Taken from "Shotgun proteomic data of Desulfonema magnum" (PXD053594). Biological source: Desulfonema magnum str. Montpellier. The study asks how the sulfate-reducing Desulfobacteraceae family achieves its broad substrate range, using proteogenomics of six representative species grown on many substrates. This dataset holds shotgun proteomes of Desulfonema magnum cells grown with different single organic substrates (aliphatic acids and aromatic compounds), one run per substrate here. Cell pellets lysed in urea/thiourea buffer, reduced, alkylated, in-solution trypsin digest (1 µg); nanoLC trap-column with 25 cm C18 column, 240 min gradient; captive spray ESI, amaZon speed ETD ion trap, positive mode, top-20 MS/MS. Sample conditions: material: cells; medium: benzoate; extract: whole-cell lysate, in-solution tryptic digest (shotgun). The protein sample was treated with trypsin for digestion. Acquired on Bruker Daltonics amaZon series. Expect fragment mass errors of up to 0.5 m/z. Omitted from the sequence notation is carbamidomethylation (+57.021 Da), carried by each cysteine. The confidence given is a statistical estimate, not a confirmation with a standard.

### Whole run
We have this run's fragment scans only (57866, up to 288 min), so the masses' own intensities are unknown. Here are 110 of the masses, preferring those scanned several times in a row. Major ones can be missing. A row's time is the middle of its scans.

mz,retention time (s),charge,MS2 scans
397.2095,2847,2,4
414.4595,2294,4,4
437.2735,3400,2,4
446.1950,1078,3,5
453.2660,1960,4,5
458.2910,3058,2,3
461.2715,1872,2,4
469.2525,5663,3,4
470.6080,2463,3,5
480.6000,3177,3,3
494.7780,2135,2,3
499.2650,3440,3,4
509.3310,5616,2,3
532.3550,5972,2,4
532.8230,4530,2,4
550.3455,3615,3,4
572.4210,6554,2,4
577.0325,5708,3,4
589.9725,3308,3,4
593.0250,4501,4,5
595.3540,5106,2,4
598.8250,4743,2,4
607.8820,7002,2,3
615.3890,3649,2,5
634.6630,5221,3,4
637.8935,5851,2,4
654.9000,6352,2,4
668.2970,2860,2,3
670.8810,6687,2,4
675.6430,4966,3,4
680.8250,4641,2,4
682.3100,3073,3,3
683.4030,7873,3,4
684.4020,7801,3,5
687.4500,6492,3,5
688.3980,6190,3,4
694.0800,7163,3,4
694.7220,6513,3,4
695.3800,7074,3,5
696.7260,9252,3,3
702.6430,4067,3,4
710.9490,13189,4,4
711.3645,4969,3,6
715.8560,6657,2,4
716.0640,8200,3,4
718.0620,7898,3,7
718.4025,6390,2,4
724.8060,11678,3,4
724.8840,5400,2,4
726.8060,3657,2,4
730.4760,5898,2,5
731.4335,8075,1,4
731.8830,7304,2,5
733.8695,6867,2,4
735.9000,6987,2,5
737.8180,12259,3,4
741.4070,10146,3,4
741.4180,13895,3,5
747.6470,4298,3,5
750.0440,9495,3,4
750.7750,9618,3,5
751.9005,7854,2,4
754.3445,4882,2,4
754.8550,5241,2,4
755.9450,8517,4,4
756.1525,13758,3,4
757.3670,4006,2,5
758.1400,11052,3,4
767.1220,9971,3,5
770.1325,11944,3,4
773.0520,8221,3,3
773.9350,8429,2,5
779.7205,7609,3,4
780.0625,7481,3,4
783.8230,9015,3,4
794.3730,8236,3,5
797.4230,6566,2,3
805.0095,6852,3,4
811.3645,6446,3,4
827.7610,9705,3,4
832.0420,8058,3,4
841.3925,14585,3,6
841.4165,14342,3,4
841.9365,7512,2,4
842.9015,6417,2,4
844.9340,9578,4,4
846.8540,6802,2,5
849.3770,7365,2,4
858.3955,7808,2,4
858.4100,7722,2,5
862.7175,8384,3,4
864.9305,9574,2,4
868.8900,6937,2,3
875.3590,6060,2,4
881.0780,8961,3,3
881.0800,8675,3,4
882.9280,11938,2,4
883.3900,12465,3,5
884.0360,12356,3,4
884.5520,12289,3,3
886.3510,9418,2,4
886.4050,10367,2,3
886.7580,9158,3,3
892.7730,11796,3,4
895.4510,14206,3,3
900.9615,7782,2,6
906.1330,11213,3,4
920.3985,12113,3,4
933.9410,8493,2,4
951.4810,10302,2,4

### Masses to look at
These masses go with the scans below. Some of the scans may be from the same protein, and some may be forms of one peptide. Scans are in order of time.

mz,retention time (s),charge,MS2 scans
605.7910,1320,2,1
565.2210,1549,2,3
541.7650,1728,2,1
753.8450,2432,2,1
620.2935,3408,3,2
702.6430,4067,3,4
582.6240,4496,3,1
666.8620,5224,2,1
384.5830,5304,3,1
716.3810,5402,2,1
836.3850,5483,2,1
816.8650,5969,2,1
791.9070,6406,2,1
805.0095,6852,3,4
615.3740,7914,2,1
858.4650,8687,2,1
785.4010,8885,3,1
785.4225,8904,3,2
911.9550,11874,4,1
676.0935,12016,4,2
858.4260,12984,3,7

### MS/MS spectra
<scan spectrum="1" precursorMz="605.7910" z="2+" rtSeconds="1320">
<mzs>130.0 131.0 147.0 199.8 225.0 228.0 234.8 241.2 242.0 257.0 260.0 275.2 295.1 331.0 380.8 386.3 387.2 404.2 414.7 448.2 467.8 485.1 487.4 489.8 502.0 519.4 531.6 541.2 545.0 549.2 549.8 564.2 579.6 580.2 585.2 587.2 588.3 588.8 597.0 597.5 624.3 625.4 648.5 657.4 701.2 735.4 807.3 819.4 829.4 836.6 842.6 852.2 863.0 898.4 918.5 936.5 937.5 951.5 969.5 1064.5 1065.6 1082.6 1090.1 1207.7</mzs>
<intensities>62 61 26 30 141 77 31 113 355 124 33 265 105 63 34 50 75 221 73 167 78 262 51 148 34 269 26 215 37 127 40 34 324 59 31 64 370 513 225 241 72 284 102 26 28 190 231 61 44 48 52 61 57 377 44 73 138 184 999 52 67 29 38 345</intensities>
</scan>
Ions assigned:
y1	147.0
y2	275.2
y3	404.2
y4	519.4
y5	648.5
y6	735.4
y7	898.4
y8	969.5
y8 2+	485.1
y9 2+	549.2
b2	242.0
b7	807.3
b8	936.5
b9	1064.5
y1-NH3	130.0
y2-H2O	257.0
y3-H2O	386.3
y3-NH3	387.2
y8-H2O	951.5
b2-NH3	225.0
b3-H2O	295.1
b8-H2O	918.5
a4	448.2
precursor-H2O 2+	597.0
Candidate: LQAYSEDEKK
Est. probability: 0.99
From: Oxidoreductase domain-containing protein (dnm_073740, A0A975BTD4)

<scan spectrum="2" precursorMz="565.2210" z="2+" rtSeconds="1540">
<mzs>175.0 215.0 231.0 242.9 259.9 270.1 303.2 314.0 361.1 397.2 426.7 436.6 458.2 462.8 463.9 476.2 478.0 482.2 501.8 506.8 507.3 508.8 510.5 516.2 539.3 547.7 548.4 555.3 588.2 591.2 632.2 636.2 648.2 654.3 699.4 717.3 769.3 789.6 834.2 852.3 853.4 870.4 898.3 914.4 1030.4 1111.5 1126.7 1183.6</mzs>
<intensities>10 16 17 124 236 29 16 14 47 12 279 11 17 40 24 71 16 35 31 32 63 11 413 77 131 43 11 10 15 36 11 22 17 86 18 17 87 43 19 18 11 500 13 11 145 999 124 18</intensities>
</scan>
Ions assigned:
y4	482.2
y5	539.3
y5 2+	270.1
y6	654.3
y7	769.3
y8	870.4
y9	1030.4
b2	259.9
b3	361.1
b4	476.2
b5	591.2
b6	648.2
y6-H2O	636.2
y8-H2O 2+	426.7
y9-H2O 2+	506.8
Candidate: VCTDDGSYGR
Est. probability: 0.99
From: Oxidoreductase domain-containing protein (dnm_073740, A0A975BTD4)

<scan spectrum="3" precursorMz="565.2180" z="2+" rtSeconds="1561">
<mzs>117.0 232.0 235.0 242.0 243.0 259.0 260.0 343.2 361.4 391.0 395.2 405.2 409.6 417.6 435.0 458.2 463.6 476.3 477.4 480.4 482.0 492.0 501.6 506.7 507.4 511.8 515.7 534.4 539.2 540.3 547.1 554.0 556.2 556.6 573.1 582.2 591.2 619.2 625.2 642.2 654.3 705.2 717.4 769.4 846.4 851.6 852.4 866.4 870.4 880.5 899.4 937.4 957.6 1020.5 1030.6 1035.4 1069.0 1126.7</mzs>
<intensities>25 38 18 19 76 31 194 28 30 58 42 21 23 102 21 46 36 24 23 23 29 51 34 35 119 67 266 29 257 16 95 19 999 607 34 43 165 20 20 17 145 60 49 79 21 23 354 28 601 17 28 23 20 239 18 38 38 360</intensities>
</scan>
The same precursor as scan 2 and at about the same time. Shared peaks include that scan's b2, b4, b5, y5, y6, y7 and y8.
Ions assigned:
y3	395.2
y5	539.2
y6	654.3
y7	769.4
y8	870.4
y9 2+	515.7
b2	260.0
b4	476.3
b5	591.2
b3-H2O	343.2
b4-H2O	458.2
b5-H2O	573.1
b7-H2O	717.4
b9-H2O	937.4
precursor-H2O 2+	556.2
y5 isotope	540.3
Candidate: VCTDDGSYGR
Est. probability: 0.99
From: Oxidoreductase domain-containing protein (dnm_073740, A0A975BTD4)

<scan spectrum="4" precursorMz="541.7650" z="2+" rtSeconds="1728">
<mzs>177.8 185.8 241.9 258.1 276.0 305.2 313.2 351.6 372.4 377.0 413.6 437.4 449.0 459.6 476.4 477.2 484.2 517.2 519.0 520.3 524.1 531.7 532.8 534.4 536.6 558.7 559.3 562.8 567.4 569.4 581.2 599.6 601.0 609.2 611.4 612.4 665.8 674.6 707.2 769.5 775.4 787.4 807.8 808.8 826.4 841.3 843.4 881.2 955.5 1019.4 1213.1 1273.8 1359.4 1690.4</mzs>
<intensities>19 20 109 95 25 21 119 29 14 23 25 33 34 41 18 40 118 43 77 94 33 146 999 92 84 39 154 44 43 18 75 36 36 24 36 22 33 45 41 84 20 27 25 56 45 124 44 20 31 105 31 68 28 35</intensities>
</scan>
Against scan 1, this peptide measures about 128.05 Da lighter. Recurring here: scan 1's b2. Shifted by that mass: scan 1's y3 to 276.0 (y2 here), y5 to 520.3 (y4 here), y8 to 841.3 (y7 here).
Ions assigned:
y2	276.0
y4	520.3
y7	841.3
b2	241.9
b3	313.2
b4	476.4
y2-H2O	258.1
precursor-H2O 2+	532.8
Candidate: LQAYSEDEK
Est. probability: 0.50
From: Oxidoreductase domain-containing protein (dnm_073740, A0A975BTD4), if the peptide is right

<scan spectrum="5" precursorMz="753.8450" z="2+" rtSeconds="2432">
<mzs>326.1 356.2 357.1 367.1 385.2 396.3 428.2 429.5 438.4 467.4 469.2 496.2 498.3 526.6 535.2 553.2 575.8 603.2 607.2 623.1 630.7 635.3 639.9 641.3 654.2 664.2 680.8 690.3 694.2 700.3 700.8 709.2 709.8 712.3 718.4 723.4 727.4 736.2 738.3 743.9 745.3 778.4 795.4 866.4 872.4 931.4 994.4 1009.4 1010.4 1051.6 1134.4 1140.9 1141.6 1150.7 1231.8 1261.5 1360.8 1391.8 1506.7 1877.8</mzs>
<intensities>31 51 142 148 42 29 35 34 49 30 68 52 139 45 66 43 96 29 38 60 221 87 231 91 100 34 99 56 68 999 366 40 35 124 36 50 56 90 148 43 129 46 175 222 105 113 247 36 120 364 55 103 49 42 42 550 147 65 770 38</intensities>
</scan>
Ions assigned:
y3	367.1
y4	498.3
y5	635.3
y6	795.4
y7	866.4
y8 2+	469.2
y9	994.4
y10	1051.6
y11 2+	575.8
y12 2+	639.9
b3	357.1
b7	641.3
b8	712.3
b9	872.4
b10	1009.4
b13	1360.8
b13 2+	680.8
y6-NH3	778.4
y12-NH3	1261.5
b4-H2O	438.4
b5-NH3	496.2
b6-NH3	553.2
b8-H2O	694.2
a4	428.2
Candidate: VEQVGGAACHMGYK
Est. probability: 0.99
From: Phosphoribosyl-AMP cyclohydrolase (hisI, A0A975BN82)

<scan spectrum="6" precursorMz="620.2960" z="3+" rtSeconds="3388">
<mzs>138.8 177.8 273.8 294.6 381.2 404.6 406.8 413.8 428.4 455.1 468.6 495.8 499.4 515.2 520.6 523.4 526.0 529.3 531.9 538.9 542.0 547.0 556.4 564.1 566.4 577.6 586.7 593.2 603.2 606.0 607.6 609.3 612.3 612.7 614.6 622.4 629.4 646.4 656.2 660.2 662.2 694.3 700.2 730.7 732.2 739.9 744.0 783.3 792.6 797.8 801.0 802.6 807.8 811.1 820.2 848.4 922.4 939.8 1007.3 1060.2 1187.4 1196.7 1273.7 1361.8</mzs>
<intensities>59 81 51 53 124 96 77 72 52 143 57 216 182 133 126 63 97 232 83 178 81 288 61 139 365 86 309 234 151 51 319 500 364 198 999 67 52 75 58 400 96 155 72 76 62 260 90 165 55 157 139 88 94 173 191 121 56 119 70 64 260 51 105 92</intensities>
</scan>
Ions assigned:
y7	802.6
y10 2+	603.2
y11 2+	660.2
y12 2+	739.9
y13 2+	820.2
y13 3+	547.0
y14 2+	848.4
y14 3+	566.4
b3	381.2
b6	783.3
b8 2+	529.3
b9 2+	586.7
b10	1273.7
b11 2+	694.3
b13 2+	807.8
y4-H2O	455.1
y8-NH3	922.4
y13-H2O 2+	811.1
y9 2+ or b13 3+	538.9
precursor-H2O 3+	614.6
Candidate: YGCCLEHHDTLNIAR
Est. probability: 0.99
From: Acetyl-CoA acetyltransferase (thlA2, A0A975BKY1)

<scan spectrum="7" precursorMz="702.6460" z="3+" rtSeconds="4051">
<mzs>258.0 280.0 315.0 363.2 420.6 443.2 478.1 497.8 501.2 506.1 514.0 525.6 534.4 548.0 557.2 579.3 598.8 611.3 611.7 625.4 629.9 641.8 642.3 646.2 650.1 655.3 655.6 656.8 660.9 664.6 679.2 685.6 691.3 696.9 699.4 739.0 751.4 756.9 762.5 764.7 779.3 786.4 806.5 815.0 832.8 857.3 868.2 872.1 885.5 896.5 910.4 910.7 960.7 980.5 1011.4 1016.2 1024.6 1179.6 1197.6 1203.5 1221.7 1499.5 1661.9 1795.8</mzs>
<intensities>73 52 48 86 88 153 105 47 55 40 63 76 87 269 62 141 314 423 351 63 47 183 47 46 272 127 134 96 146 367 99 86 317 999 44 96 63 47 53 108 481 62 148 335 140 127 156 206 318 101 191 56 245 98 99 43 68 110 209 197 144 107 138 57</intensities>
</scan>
Ions assigned:
y3	363.2
y4	478.1
y5	579.3
y7	779.3
y8	910.4
y9	1011.4
y9 2+	506.1
y11	1221.7
y11 2+	611.3
y12 2+	660.9
y13 2+	739.0
y16 2+	896.5
y18 3+	679.2
b3	315.0
b5	501.2
b7	786.4
b8	885.5
b8 2+	443.2
b11 2+	598.8
b12 2+	664.6
b14 2+	764.7
b15 2+	815.0
b18 2+	980.5
y7-NH3	762.5
b11-NH3	1179.6
b12-H2O 2+	655.6
a8	857.3
precursor-H2O 3+	696.9
Candidate: ANEEGERVPLTMAETDSEK
Est. probability: 0.99
From: Oxidoreductase domain-containing protein (dnm_073740, A0A975BTD4)

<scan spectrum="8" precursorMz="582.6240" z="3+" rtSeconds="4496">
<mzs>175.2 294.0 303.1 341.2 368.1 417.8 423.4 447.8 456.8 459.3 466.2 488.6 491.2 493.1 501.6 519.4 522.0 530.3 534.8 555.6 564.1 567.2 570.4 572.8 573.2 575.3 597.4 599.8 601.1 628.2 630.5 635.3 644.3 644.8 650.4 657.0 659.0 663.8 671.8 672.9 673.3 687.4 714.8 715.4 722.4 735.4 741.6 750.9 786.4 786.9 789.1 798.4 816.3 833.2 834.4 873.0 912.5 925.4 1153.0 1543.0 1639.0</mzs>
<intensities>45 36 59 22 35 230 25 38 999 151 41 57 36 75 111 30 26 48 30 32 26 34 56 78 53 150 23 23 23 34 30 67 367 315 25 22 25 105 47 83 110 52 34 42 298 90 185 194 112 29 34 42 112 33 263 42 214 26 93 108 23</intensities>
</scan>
Ions assigned:
y1	175.2
y3	303.1
y5	459.3
y7	687.4
y10	912.5
y10 2+	456.8
y12 2+	564.1
b5	519.4
b7	735.4
b7 2+	368.1
b8	834.4
b8 2+	417.8
b9 2+	466.2
b10 2+	501.6
b11 2+	530.3
b13 2+	644.3
b14 2+	673.3
b15 2+	722.4
b16 2+	750.9
b17 2+	786.4
y9-NH3	798.4
y10-H2O 2+	447.8
b8-H2O	816.3
b13-H2O 2+	635.3
b14-H2O 2+	663.8
Candidate: HIGPNTDVPAGDIGVGAR
Est. probability: 0.99
From: Glutamate dehydrogenase (gdhA, A0A975BRN9)

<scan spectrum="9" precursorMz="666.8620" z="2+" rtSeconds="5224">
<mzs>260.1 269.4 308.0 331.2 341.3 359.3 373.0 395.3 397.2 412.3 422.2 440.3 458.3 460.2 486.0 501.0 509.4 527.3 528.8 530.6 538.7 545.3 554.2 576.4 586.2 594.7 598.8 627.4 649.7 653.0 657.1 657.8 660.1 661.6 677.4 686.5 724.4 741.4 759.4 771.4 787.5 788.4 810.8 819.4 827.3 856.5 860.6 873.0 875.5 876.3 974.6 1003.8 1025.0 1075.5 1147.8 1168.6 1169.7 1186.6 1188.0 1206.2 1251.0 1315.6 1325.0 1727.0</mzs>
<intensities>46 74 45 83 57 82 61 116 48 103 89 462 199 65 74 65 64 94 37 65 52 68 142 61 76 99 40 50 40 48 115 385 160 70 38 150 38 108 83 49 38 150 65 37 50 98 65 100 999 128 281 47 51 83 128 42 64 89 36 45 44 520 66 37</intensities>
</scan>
Ions assigned:
y2	260.1
y4	460.2
y7	788.4
y8	875.5
y9	974.6
y10	1075.5
y11 2+	594.7
b4	359.3
b5	458.3
b6	545.3
b8	759.4
b12	1186.6
y7-NH3	771.4
b5-H2O	440.3
b6-H2O	527.3
b8-H2O	741.4
b9-NH3	856.5
b12-H2O	1168.6
b12-NH3	1169.7
y3 or a4	331.2
precursor-H2O 2+	657.8
y8 isotope	876.3
Candidate: SGITVSDVNEALK
Est. probability: 0.99
From: Glyceraldehyde-3-phosphate dehydrogenase (gap, A0A975GN32)

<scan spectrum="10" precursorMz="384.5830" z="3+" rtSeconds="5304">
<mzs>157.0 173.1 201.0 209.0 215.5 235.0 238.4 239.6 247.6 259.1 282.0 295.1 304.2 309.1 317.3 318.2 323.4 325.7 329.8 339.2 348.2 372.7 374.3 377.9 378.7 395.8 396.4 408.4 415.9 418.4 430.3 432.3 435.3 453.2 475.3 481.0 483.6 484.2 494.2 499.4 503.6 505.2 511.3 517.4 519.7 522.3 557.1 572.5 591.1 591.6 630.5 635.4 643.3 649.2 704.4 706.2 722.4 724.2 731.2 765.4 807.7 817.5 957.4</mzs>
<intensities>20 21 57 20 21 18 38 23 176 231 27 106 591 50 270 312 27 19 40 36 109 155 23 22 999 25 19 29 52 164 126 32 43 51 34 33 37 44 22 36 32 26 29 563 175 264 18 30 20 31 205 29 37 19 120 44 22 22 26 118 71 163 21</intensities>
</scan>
Ions assigned:
y3	317.3
y4	430.3
y5	517.4
y5 2+	259.1
y6	630.5
y7 2+	372.7
y8 2+	415.9
y10 2+	519.7
b5	522.3
b6	635.4
b6 2+	318.2
b7	722.4
b8 2+	418.4
y5-H2O	499.4
b3-H2O	304.2
b7-H2O	704.4
b8-H2O	817.5
precursor-H2O 3+	378.7
Candidate: LAHSLLSLGLK
Est. probability: 0.99
From: AMP-dependent synthetase/ligase (dnm_067740, A0A975BSC3)

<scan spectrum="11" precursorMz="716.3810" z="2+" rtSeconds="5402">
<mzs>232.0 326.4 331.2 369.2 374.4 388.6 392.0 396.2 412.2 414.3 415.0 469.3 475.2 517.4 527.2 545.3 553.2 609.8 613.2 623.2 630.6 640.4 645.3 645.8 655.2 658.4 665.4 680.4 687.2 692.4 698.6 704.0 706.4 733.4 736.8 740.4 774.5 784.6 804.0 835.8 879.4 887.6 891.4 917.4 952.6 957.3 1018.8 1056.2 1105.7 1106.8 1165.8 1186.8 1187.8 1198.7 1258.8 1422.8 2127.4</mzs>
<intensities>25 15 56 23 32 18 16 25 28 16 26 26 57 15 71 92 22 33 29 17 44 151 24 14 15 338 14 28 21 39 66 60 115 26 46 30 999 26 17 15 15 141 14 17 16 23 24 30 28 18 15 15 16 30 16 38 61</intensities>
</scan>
Ions assigned:
y4	374.4
y5	475.2
y8	774.5
y9	887.6
y11	1105.7
y11 2+	553.2
y12 2+	609.8
y13 2+	645.3
b5	414.3
b6	545.3
b7	658.4
b5-H2O	396.2
b6-H2O	527.2
b7-H2O	640.4
y11 isotope	1106.8
Candidate: AAALSMIPTTTGAAR
Est. probability: 0.99
From: Glyceraldehyde-3-phosphate dehydrogenase (gap, A0A975GN32)

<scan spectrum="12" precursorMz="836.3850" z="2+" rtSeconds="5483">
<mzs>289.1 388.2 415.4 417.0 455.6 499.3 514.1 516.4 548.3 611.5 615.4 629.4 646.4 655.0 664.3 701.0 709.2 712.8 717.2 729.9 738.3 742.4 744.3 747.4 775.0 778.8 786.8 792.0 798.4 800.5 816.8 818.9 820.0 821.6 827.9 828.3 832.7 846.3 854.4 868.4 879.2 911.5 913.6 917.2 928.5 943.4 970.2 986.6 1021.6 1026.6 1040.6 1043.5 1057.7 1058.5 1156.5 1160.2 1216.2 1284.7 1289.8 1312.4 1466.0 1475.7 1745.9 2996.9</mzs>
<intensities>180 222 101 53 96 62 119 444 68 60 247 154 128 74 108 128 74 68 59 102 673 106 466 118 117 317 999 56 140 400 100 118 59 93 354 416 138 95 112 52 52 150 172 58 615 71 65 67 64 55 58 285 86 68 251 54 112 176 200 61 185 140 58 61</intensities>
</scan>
Ions assigned:
y2	289.1
y3	388.2
y4	516.4
y5	615.4
y7	800.5
y8	928.5
y9	1043.5
y11	1289.8
y12	1475.7
y12 2+	738.3
y13 2+	786.8
b5	629.4
b6	744.3
b10	1156.5
b11	1284.7
y4-NH3	499.3
y9-NH3	1026.6
b5-H2O	611.5
b7-H2O	854.4
b9-NH3	1040.6
y8-NH3 or b8-H2O	911.5
precursor-H2O 2+	827.9
precursor-NH3 2+	828.3
Candidate: VPWMDDQGQVQVNR
Est. probability: 0.99
From: Glutamate dehydrogenase (gdhA, A0A975BRN9)

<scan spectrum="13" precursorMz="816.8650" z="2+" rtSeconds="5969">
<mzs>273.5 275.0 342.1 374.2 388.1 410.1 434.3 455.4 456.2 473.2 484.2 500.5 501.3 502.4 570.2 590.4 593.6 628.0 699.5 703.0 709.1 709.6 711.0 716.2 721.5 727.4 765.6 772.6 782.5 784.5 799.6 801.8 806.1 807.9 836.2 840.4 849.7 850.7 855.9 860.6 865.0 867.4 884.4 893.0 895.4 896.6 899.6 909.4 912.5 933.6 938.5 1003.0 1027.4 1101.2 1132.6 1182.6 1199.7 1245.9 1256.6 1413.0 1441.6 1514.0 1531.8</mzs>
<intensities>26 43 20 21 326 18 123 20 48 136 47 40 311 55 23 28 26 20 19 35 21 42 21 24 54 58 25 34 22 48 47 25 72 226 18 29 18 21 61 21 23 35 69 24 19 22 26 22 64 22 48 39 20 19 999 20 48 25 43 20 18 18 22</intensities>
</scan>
Ions assigned:
y3	434.3
y5	590.4
y6	721.5
y10	1132.6
b2	275.0
b3	388.1
b4	501.3
b7	784.5
b8	912.5
b11	1199.7
b4-NH3	484.2
b11-NH3	1182.6
a4	473.2
precursor-H2O 2+	807.9
b4 isotope	502.4
Candidate: CNLLPGEQMGVQMR
Est. probability: 0.99
From: DUF5666 domain-containing protein (dnm_004990, A0A975BFF6)

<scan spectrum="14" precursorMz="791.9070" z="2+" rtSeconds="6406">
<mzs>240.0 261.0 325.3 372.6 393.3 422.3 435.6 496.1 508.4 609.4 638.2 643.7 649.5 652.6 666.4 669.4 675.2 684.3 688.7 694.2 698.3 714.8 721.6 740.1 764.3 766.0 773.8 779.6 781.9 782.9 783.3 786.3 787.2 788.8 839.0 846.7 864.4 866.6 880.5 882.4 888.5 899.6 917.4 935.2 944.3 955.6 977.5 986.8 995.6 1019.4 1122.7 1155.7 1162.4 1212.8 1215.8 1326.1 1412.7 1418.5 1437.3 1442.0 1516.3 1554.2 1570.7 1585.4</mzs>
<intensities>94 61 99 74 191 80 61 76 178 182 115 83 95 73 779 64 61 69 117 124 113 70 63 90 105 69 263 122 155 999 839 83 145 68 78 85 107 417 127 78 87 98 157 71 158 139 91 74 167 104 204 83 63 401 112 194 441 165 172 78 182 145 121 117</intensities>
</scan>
Ions assigned:
y3	393.3
y4	508.4
y5	609.4
y6	666.4
y7	779.6
y8	866.6
y9	995.6
y10	1155.7
y11	1212.8
y13	1412.7
b9	917.4
y9-H2O	977.5
b9-H2O	899.6
precursor-H2O 2+	782.9
Candidate: LGSIGCESLGTDFVK
Est. probability: 0.99
From: AMP-dependent synthetase/ligase (dnm_067740, A0A975BSC3)

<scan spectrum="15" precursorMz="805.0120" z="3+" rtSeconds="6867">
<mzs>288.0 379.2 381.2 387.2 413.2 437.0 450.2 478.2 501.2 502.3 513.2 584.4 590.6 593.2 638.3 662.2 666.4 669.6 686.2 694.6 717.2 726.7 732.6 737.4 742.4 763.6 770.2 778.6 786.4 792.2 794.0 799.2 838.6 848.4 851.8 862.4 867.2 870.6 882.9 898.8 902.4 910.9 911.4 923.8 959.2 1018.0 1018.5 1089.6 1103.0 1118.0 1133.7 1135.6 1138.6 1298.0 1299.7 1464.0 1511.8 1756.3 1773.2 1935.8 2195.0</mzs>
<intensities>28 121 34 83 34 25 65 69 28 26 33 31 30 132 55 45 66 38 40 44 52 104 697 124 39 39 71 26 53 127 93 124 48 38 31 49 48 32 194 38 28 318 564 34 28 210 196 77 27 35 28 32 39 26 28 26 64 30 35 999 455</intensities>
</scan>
Ions assigned:
y11 2+	638.3
y15 2+	882.9
y16 2+	911.4
y17	1935.8
y18 2+	1018.0
y19	2195.0
y19 3+	732.6
b3	379.2
b4	478.2
b5	593.2
b15 2+	838.6
a4	450.2
a8	848.4
y19-NH3 3+ or y19-H2O 3+	726.7
precursor-H2O 3+	799.2
Candidate: FACVDGPEFDGHEVDYDELAK
Est. probability: 0.99
From: Oxidoreductase domain-containing protein (dnm_073740, A0A975BTD4)

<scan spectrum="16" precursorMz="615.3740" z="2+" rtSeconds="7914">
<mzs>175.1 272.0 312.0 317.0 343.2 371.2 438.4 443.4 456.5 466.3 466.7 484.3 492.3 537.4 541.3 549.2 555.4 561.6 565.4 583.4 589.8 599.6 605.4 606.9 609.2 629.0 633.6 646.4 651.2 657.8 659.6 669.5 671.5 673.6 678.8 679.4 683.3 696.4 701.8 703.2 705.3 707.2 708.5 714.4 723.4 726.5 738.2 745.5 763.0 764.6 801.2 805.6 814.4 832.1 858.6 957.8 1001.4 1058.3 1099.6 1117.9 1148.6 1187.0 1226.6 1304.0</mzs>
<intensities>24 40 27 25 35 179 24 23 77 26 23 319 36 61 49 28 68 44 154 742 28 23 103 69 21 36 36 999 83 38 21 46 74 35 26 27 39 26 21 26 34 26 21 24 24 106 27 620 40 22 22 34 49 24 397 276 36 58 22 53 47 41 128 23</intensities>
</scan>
Ions assigned:
y1	175.1
y4	549.2
y5	646.4
y6	745.5
y7	858.6
y8	957.8
b4	371.2
b5	484.3
b6	583.4
b5-H2O	466.3
b6-H2O	565.4
a4	343.2
precursor-H2O 2+	605.4
Candidate: TGIVIVPINFR selected as M+1
Est. probability: 0.99
From: AMP-dependent synthetase/ligase (dnm_067740, A0A975BSC3)

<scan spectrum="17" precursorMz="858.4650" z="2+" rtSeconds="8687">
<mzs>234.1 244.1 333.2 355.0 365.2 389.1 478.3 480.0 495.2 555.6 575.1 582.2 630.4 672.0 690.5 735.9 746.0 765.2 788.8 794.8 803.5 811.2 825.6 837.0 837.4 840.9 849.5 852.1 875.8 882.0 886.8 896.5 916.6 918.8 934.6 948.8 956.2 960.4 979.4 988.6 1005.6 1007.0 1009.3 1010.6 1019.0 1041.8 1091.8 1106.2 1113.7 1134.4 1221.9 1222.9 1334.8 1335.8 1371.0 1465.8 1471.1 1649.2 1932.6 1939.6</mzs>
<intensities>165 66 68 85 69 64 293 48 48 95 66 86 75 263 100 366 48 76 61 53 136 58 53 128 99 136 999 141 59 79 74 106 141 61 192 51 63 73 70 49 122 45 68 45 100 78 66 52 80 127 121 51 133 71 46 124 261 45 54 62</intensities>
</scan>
Ions assigned:
y2	234.1
y3	333.2
y6	690.5
y7	803.5
y8	934.6
y9	1005.6
y10	1134.4
y11	1221.9
y12	1334.8
y14 2+	746.0
y15 2+	794.8
b5	495.2
b6	582.2
y8-H2O	916.6
y9-NH3	988.6
b4-NH3	365.2
b5-NH3	478.3
b9-NH3	896.5
b14-NH3	1465.8
a11	1113.7
precursor-H2O 2+	849.5
y11 isotope	1222.9
y12 isotope	1335.8
Candidate: QPGVLSEAMLDELVSK
Est. probability: 0.99
From: Thioredoxin family protein (dnm_065550, A0A975GR18)

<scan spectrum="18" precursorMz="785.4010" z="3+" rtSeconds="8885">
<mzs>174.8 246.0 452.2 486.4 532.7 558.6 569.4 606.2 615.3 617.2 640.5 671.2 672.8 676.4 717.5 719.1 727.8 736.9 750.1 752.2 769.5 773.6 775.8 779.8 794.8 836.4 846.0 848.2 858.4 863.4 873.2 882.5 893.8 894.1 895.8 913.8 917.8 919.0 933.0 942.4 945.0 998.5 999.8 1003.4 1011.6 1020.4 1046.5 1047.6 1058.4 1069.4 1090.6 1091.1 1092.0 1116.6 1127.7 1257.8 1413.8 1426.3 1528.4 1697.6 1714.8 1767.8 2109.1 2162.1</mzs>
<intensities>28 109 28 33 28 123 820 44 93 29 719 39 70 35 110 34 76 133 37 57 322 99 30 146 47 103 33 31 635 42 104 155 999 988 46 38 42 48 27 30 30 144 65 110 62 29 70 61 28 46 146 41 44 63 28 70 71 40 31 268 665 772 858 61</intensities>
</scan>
Ions assigned:
y2	246.0
y5	569.4
y6	640.5
y7	769.5
y8	882.5
y9	1011.6
y12 2+	676.4
b5	617.2
b9	1003.4
b10	1116.6
b10 2+	558.6
b11 2+	615.3
b13 2+	736.9
b15	1714.8
b15 2+	858.4
b16 2+	893.8
b18 2+	998.5
b19	2109.1
b13-H2O 2+	727.8
b16-H2O	1767.8
b17-H2O 2+	933.0
b20-H2O	2162.1
b20 2+ or y20-H2O 2+	1090.6
precursor-H2O 3+	779.8
Candidate: REEMAEGTVILNEIEAPLIAR
Est. probability: 0.99
From: Oxidoreductase domain-containing protein (dnm_073740, A0A975BTD4)

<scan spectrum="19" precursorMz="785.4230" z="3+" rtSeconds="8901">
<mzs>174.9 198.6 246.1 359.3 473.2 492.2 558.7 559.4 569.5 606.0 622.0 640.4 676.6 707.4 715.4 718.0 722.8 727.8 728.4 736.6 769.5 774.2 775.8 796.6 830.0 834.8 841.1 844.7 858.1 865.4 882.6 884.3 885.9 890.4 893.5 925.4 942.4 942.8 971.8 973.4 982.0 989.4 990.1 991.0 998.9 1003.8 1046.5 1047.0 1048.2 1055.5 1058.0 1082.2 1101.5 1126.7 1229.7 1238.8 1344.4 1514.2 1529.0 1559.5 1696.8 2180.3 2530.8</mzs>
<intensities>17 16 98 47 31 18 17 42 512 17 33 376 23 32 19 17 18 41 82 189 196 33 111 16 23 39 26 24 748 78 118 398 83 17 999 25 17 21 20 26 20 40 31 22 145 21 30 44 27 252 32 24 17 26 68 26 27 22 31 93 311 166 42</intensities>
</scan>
Same precursor as scan 18 and at about the same time. Shared peaks include that scan's b16 2+, b18 2+, y2, y5, y6, y7, y8 and y12 2+.
Ions assigned:
y2	246.1
y3	359.3
y5	569.5
y6	640.4
y7	769.5
y8	882.6
y11	1238.8
y12 2+	676.6
b11	1229.7
b13 2+	736.6
b15 2+	858.1
b16 2+	893.5
b18 2+	998.9
b19 2+	1055.5
b20	2180.3
b15-H2O	1696.8
Candidate: REEMAEGTVILNEIEAPLIAR
Est. probability: 0.99
From: Oxidoreductase domain-containing protein (dnm_073740, A0A975BTD4)

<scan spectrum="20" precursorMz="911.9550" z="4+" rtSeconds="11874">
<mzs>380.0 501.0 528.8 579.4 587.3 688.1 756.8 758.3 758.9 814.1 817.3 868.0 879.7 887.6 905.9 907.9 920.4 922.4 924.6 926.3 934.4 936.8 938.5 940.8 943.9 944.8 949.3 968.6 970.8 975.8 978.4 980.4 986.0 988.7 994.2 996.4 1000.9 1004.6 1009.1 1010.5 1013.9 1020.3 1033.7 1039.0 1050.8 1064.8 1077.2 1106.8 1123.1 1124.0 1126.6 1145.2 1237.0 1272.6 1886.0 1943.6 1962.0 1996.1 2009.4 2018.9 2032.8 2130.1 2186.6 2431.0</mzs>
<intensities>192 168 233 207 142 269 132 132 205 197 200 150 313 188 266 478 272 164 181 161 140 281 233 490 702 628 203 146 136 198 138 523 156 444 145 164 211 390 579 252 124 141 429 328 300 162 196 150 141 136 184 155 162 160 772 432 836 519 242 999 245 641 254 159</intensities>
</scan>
Ions assigned:
y8	920.4
y9	1033.7
y17	1886.0
y17 2+	943.9
y18 2+	1009.1
y19	2130.1
y20 2+	1123.1
y22 2+	1237.0
b12 2+	587.3
b18 2+	938.5
b19	1962.0
b20	2032.8
y17-H2O 2+	934.4
Candidate: AALGHPEVEVVAINDLMDSATMAYLLSYDSVHGR
Est. probability: 0.90
From: Glyceraldehyde-3-phosphate dehydrogenase (gap, A0A975GN32)

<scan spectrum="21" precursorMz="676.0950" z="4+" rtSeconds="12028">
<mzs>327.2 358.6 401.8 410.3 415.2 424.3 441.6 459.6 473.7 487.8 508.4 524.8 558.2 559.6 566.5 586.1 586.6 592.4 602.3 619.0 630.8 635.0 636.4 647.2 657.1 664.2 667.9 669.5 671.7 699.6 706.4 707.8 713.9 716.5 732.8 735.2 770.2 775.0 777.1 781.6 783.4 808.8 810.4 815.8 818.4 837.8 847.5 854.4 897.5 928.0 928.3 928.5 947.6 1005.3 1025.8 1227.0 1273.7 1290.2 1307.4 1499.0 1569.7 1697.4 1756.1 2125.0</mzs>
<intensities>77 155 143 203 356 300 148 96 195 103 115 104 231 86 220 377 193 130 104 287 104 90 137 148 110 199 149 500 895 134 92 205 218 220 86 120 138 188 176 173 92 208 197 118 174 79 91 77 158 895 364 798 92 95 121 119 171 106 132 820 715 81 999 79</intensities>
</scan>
Ions assigned:
y6	783.4
y12	1499.0
y13	1569.7
y14	1756.1
y14 3+	586.1
y15 2+	928.0
y16 3+	657.1
b6	647.2
b8	847.5
b8 2+	424.3
b11 2+	602.3
b18 2+	1025.8
b7-H2O or b13-H2O 2+	716.5
precursor-H2O 4+	671.7
Candidate: KTDMGNSLVWAFVLDQIMDKFDK
Est. probability: 0.90
From: DUF5666 domain-containing protein (dnm_004990, A0A975BFF6)

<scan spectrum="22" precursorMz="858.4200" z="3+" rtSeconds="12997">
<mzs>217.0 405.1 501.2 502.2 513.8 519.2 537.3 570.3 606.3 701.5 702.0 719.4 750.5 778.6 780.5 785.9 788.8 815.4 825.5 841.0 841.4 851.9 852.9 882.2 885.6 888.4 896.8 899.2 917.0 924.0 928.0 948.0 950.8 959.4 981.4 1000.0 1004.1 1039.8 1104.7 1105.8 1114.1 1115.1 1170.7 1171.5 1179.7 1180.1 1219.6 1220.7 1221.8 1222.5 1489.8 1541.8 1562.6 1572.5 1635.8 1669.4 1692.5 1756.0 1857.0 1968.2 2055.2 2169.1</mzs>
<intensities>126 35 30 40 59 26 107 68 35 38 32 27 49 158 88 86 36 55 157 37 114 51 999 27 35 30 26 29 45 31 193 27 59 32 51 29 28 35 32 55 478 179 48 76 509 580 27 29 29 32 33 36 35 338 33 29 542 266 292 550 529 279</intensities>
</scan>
Against scan 21, this peptide measures about 128.11 Da lighter. Shared peaks include that scan's y14 and y15 2+. Shifted by that mass: scan 21's b6 to 519.2 (b5 here), b8 to 719.4 (b7 here).
Ions assigned:
y4	537.3
y9 2+	570.3
y13 2+	785.9
y14	1756.0
y15 2+	928.0
y16	1968.2
y17	2055.2
y18	2169.1
b2	217.0
b4	405.1
b5	519.2
b6	606.3
b7	719.4
b11	1222.5
y19-H2O 2+	1104.7
y20-H2O 3+	780.5
b5-H2O	501.2
b5-NH3	502.2
Candidate: TDMGNSLVWAFVLDQIMDKFDK
Est. probability: 0.99
From: DUF5666 domain-containing protein (dnm_004990, A0A975BFF6)

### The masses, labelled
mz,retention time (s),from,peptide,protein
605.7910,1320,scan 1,LQAYSEDEKK,Oxidoreductase domain-containing protein (A0A975BTD4)
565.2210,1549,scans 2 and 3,VCTDDGSYGR,Oxidoreductase domain-containing protein (A0A975BTD4)
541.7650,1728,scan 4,LQAYSEDEK (uncertain),"Oxidoreductase domain-containing protein (A0A975BTD4), if the peptide is right"
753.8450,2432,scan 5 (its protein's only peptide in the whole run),VEQVGGAACHMGYK,hisI (rests on one peptide)
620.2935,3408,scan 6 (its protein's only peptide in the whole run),YGCCLEHHDTLNIAR,thlA2 (rests on one peptide)
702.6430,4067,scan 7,ANEEGERVPLTMAETDSEK,Oxidoreductase domain-containing protein (A0A975BTD4)
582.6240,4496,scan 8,HIGPNTDVPAGDIGVGAR,gdhA
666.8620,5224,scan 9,SGITVSDVNEALK,gap
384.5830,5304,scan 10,LAHSLLSLGLK,AMP-dependent synthetase/ligase (A0A975BSC3)
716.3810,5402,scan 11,AAALSMIPTTTGAAR,gap
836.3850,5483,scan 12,VPWMDDQGQVQVNR,gdhA
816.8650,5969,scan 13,CNLLPGEQMGVQMR,DUF5666 domain-containing protein (A0A975BFF6)
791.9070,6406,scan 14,LGSIGCESLGTDFVK,AMP-dependent synthetase/ligase (A0A975BSC3)
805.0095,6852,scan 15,FACVDGPEFDGHEVDYDELAK,Oxidoreductase domain-containing protein (A0A975BTD4)
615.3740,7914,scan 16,TGIVIVPINFR selected as M+1,AMP-dependent synthetase/ligase (A0A975BSC3)
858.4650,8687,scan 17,QPGVLSEAMLDELVSK,Thioredoxin family protein (A0A975GR18)
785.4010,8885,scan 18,REEMAEGTVILNEIEAPLIAR,Oxidoreductase domain-containing protein (A0A975BTD4)
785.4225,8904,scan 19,REEMAEGTVILNEIEAPLIAR,Oxidoreductase domain-containing protein (A0A975BTD4)
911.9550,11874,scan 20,AALGHPEVEVVAINDLMDSATMAYLLSYDSVHGR,gap
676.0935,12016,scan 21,KTDMGNSLVWAFVLDQIMDKFDK,DUF5666 domain-containing protein (A0A975BFF6)
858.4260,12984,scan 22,TDMGNSLVWAFVLDQIMDKFDK,DUF5666 domain-containing protein (A0A975BFF6)

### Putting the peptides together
- Scans 1, 2, 3, 7, 15, 18 and 19: 5 peptides of Oxidoreductase domain-containing protein (dnm_073740, A0A975BTD4). These scans cover residues 7-27, 39-57, 155-164, 236-256 and 258-267 of its 278 residues. Scan 4 may belong here too.
- Scans 8 and 12: 2 peptides of Glutamate dehydrogenase (gdhA, A0A975BRN9). These scans cover residues 59-72 and 151-168 of its 449 residues.
- Scans 9, 11 and 20: 3 peptides of Glyceraldehyde-3-phosphate dehydrogenase (gap, A0A975GN32). These scans cover residues 20-53, 200-214 and 251-263 of its 334 residues.
- Scans 10, 14 and 16: 3 peptides of AMP-dependent synthetase/ligase (dnm_067740, A0A975BSC3). These scans cover residues 43-53, 78-88 and 333-347 of its 517 residues.
- Scans 13, 21 and 22: 3 peptides of DUF5666 domain-containing protein (dnm_004990, A0A975BFF6). These scans cover residues 118-131 and 366-388 of its 435 residues.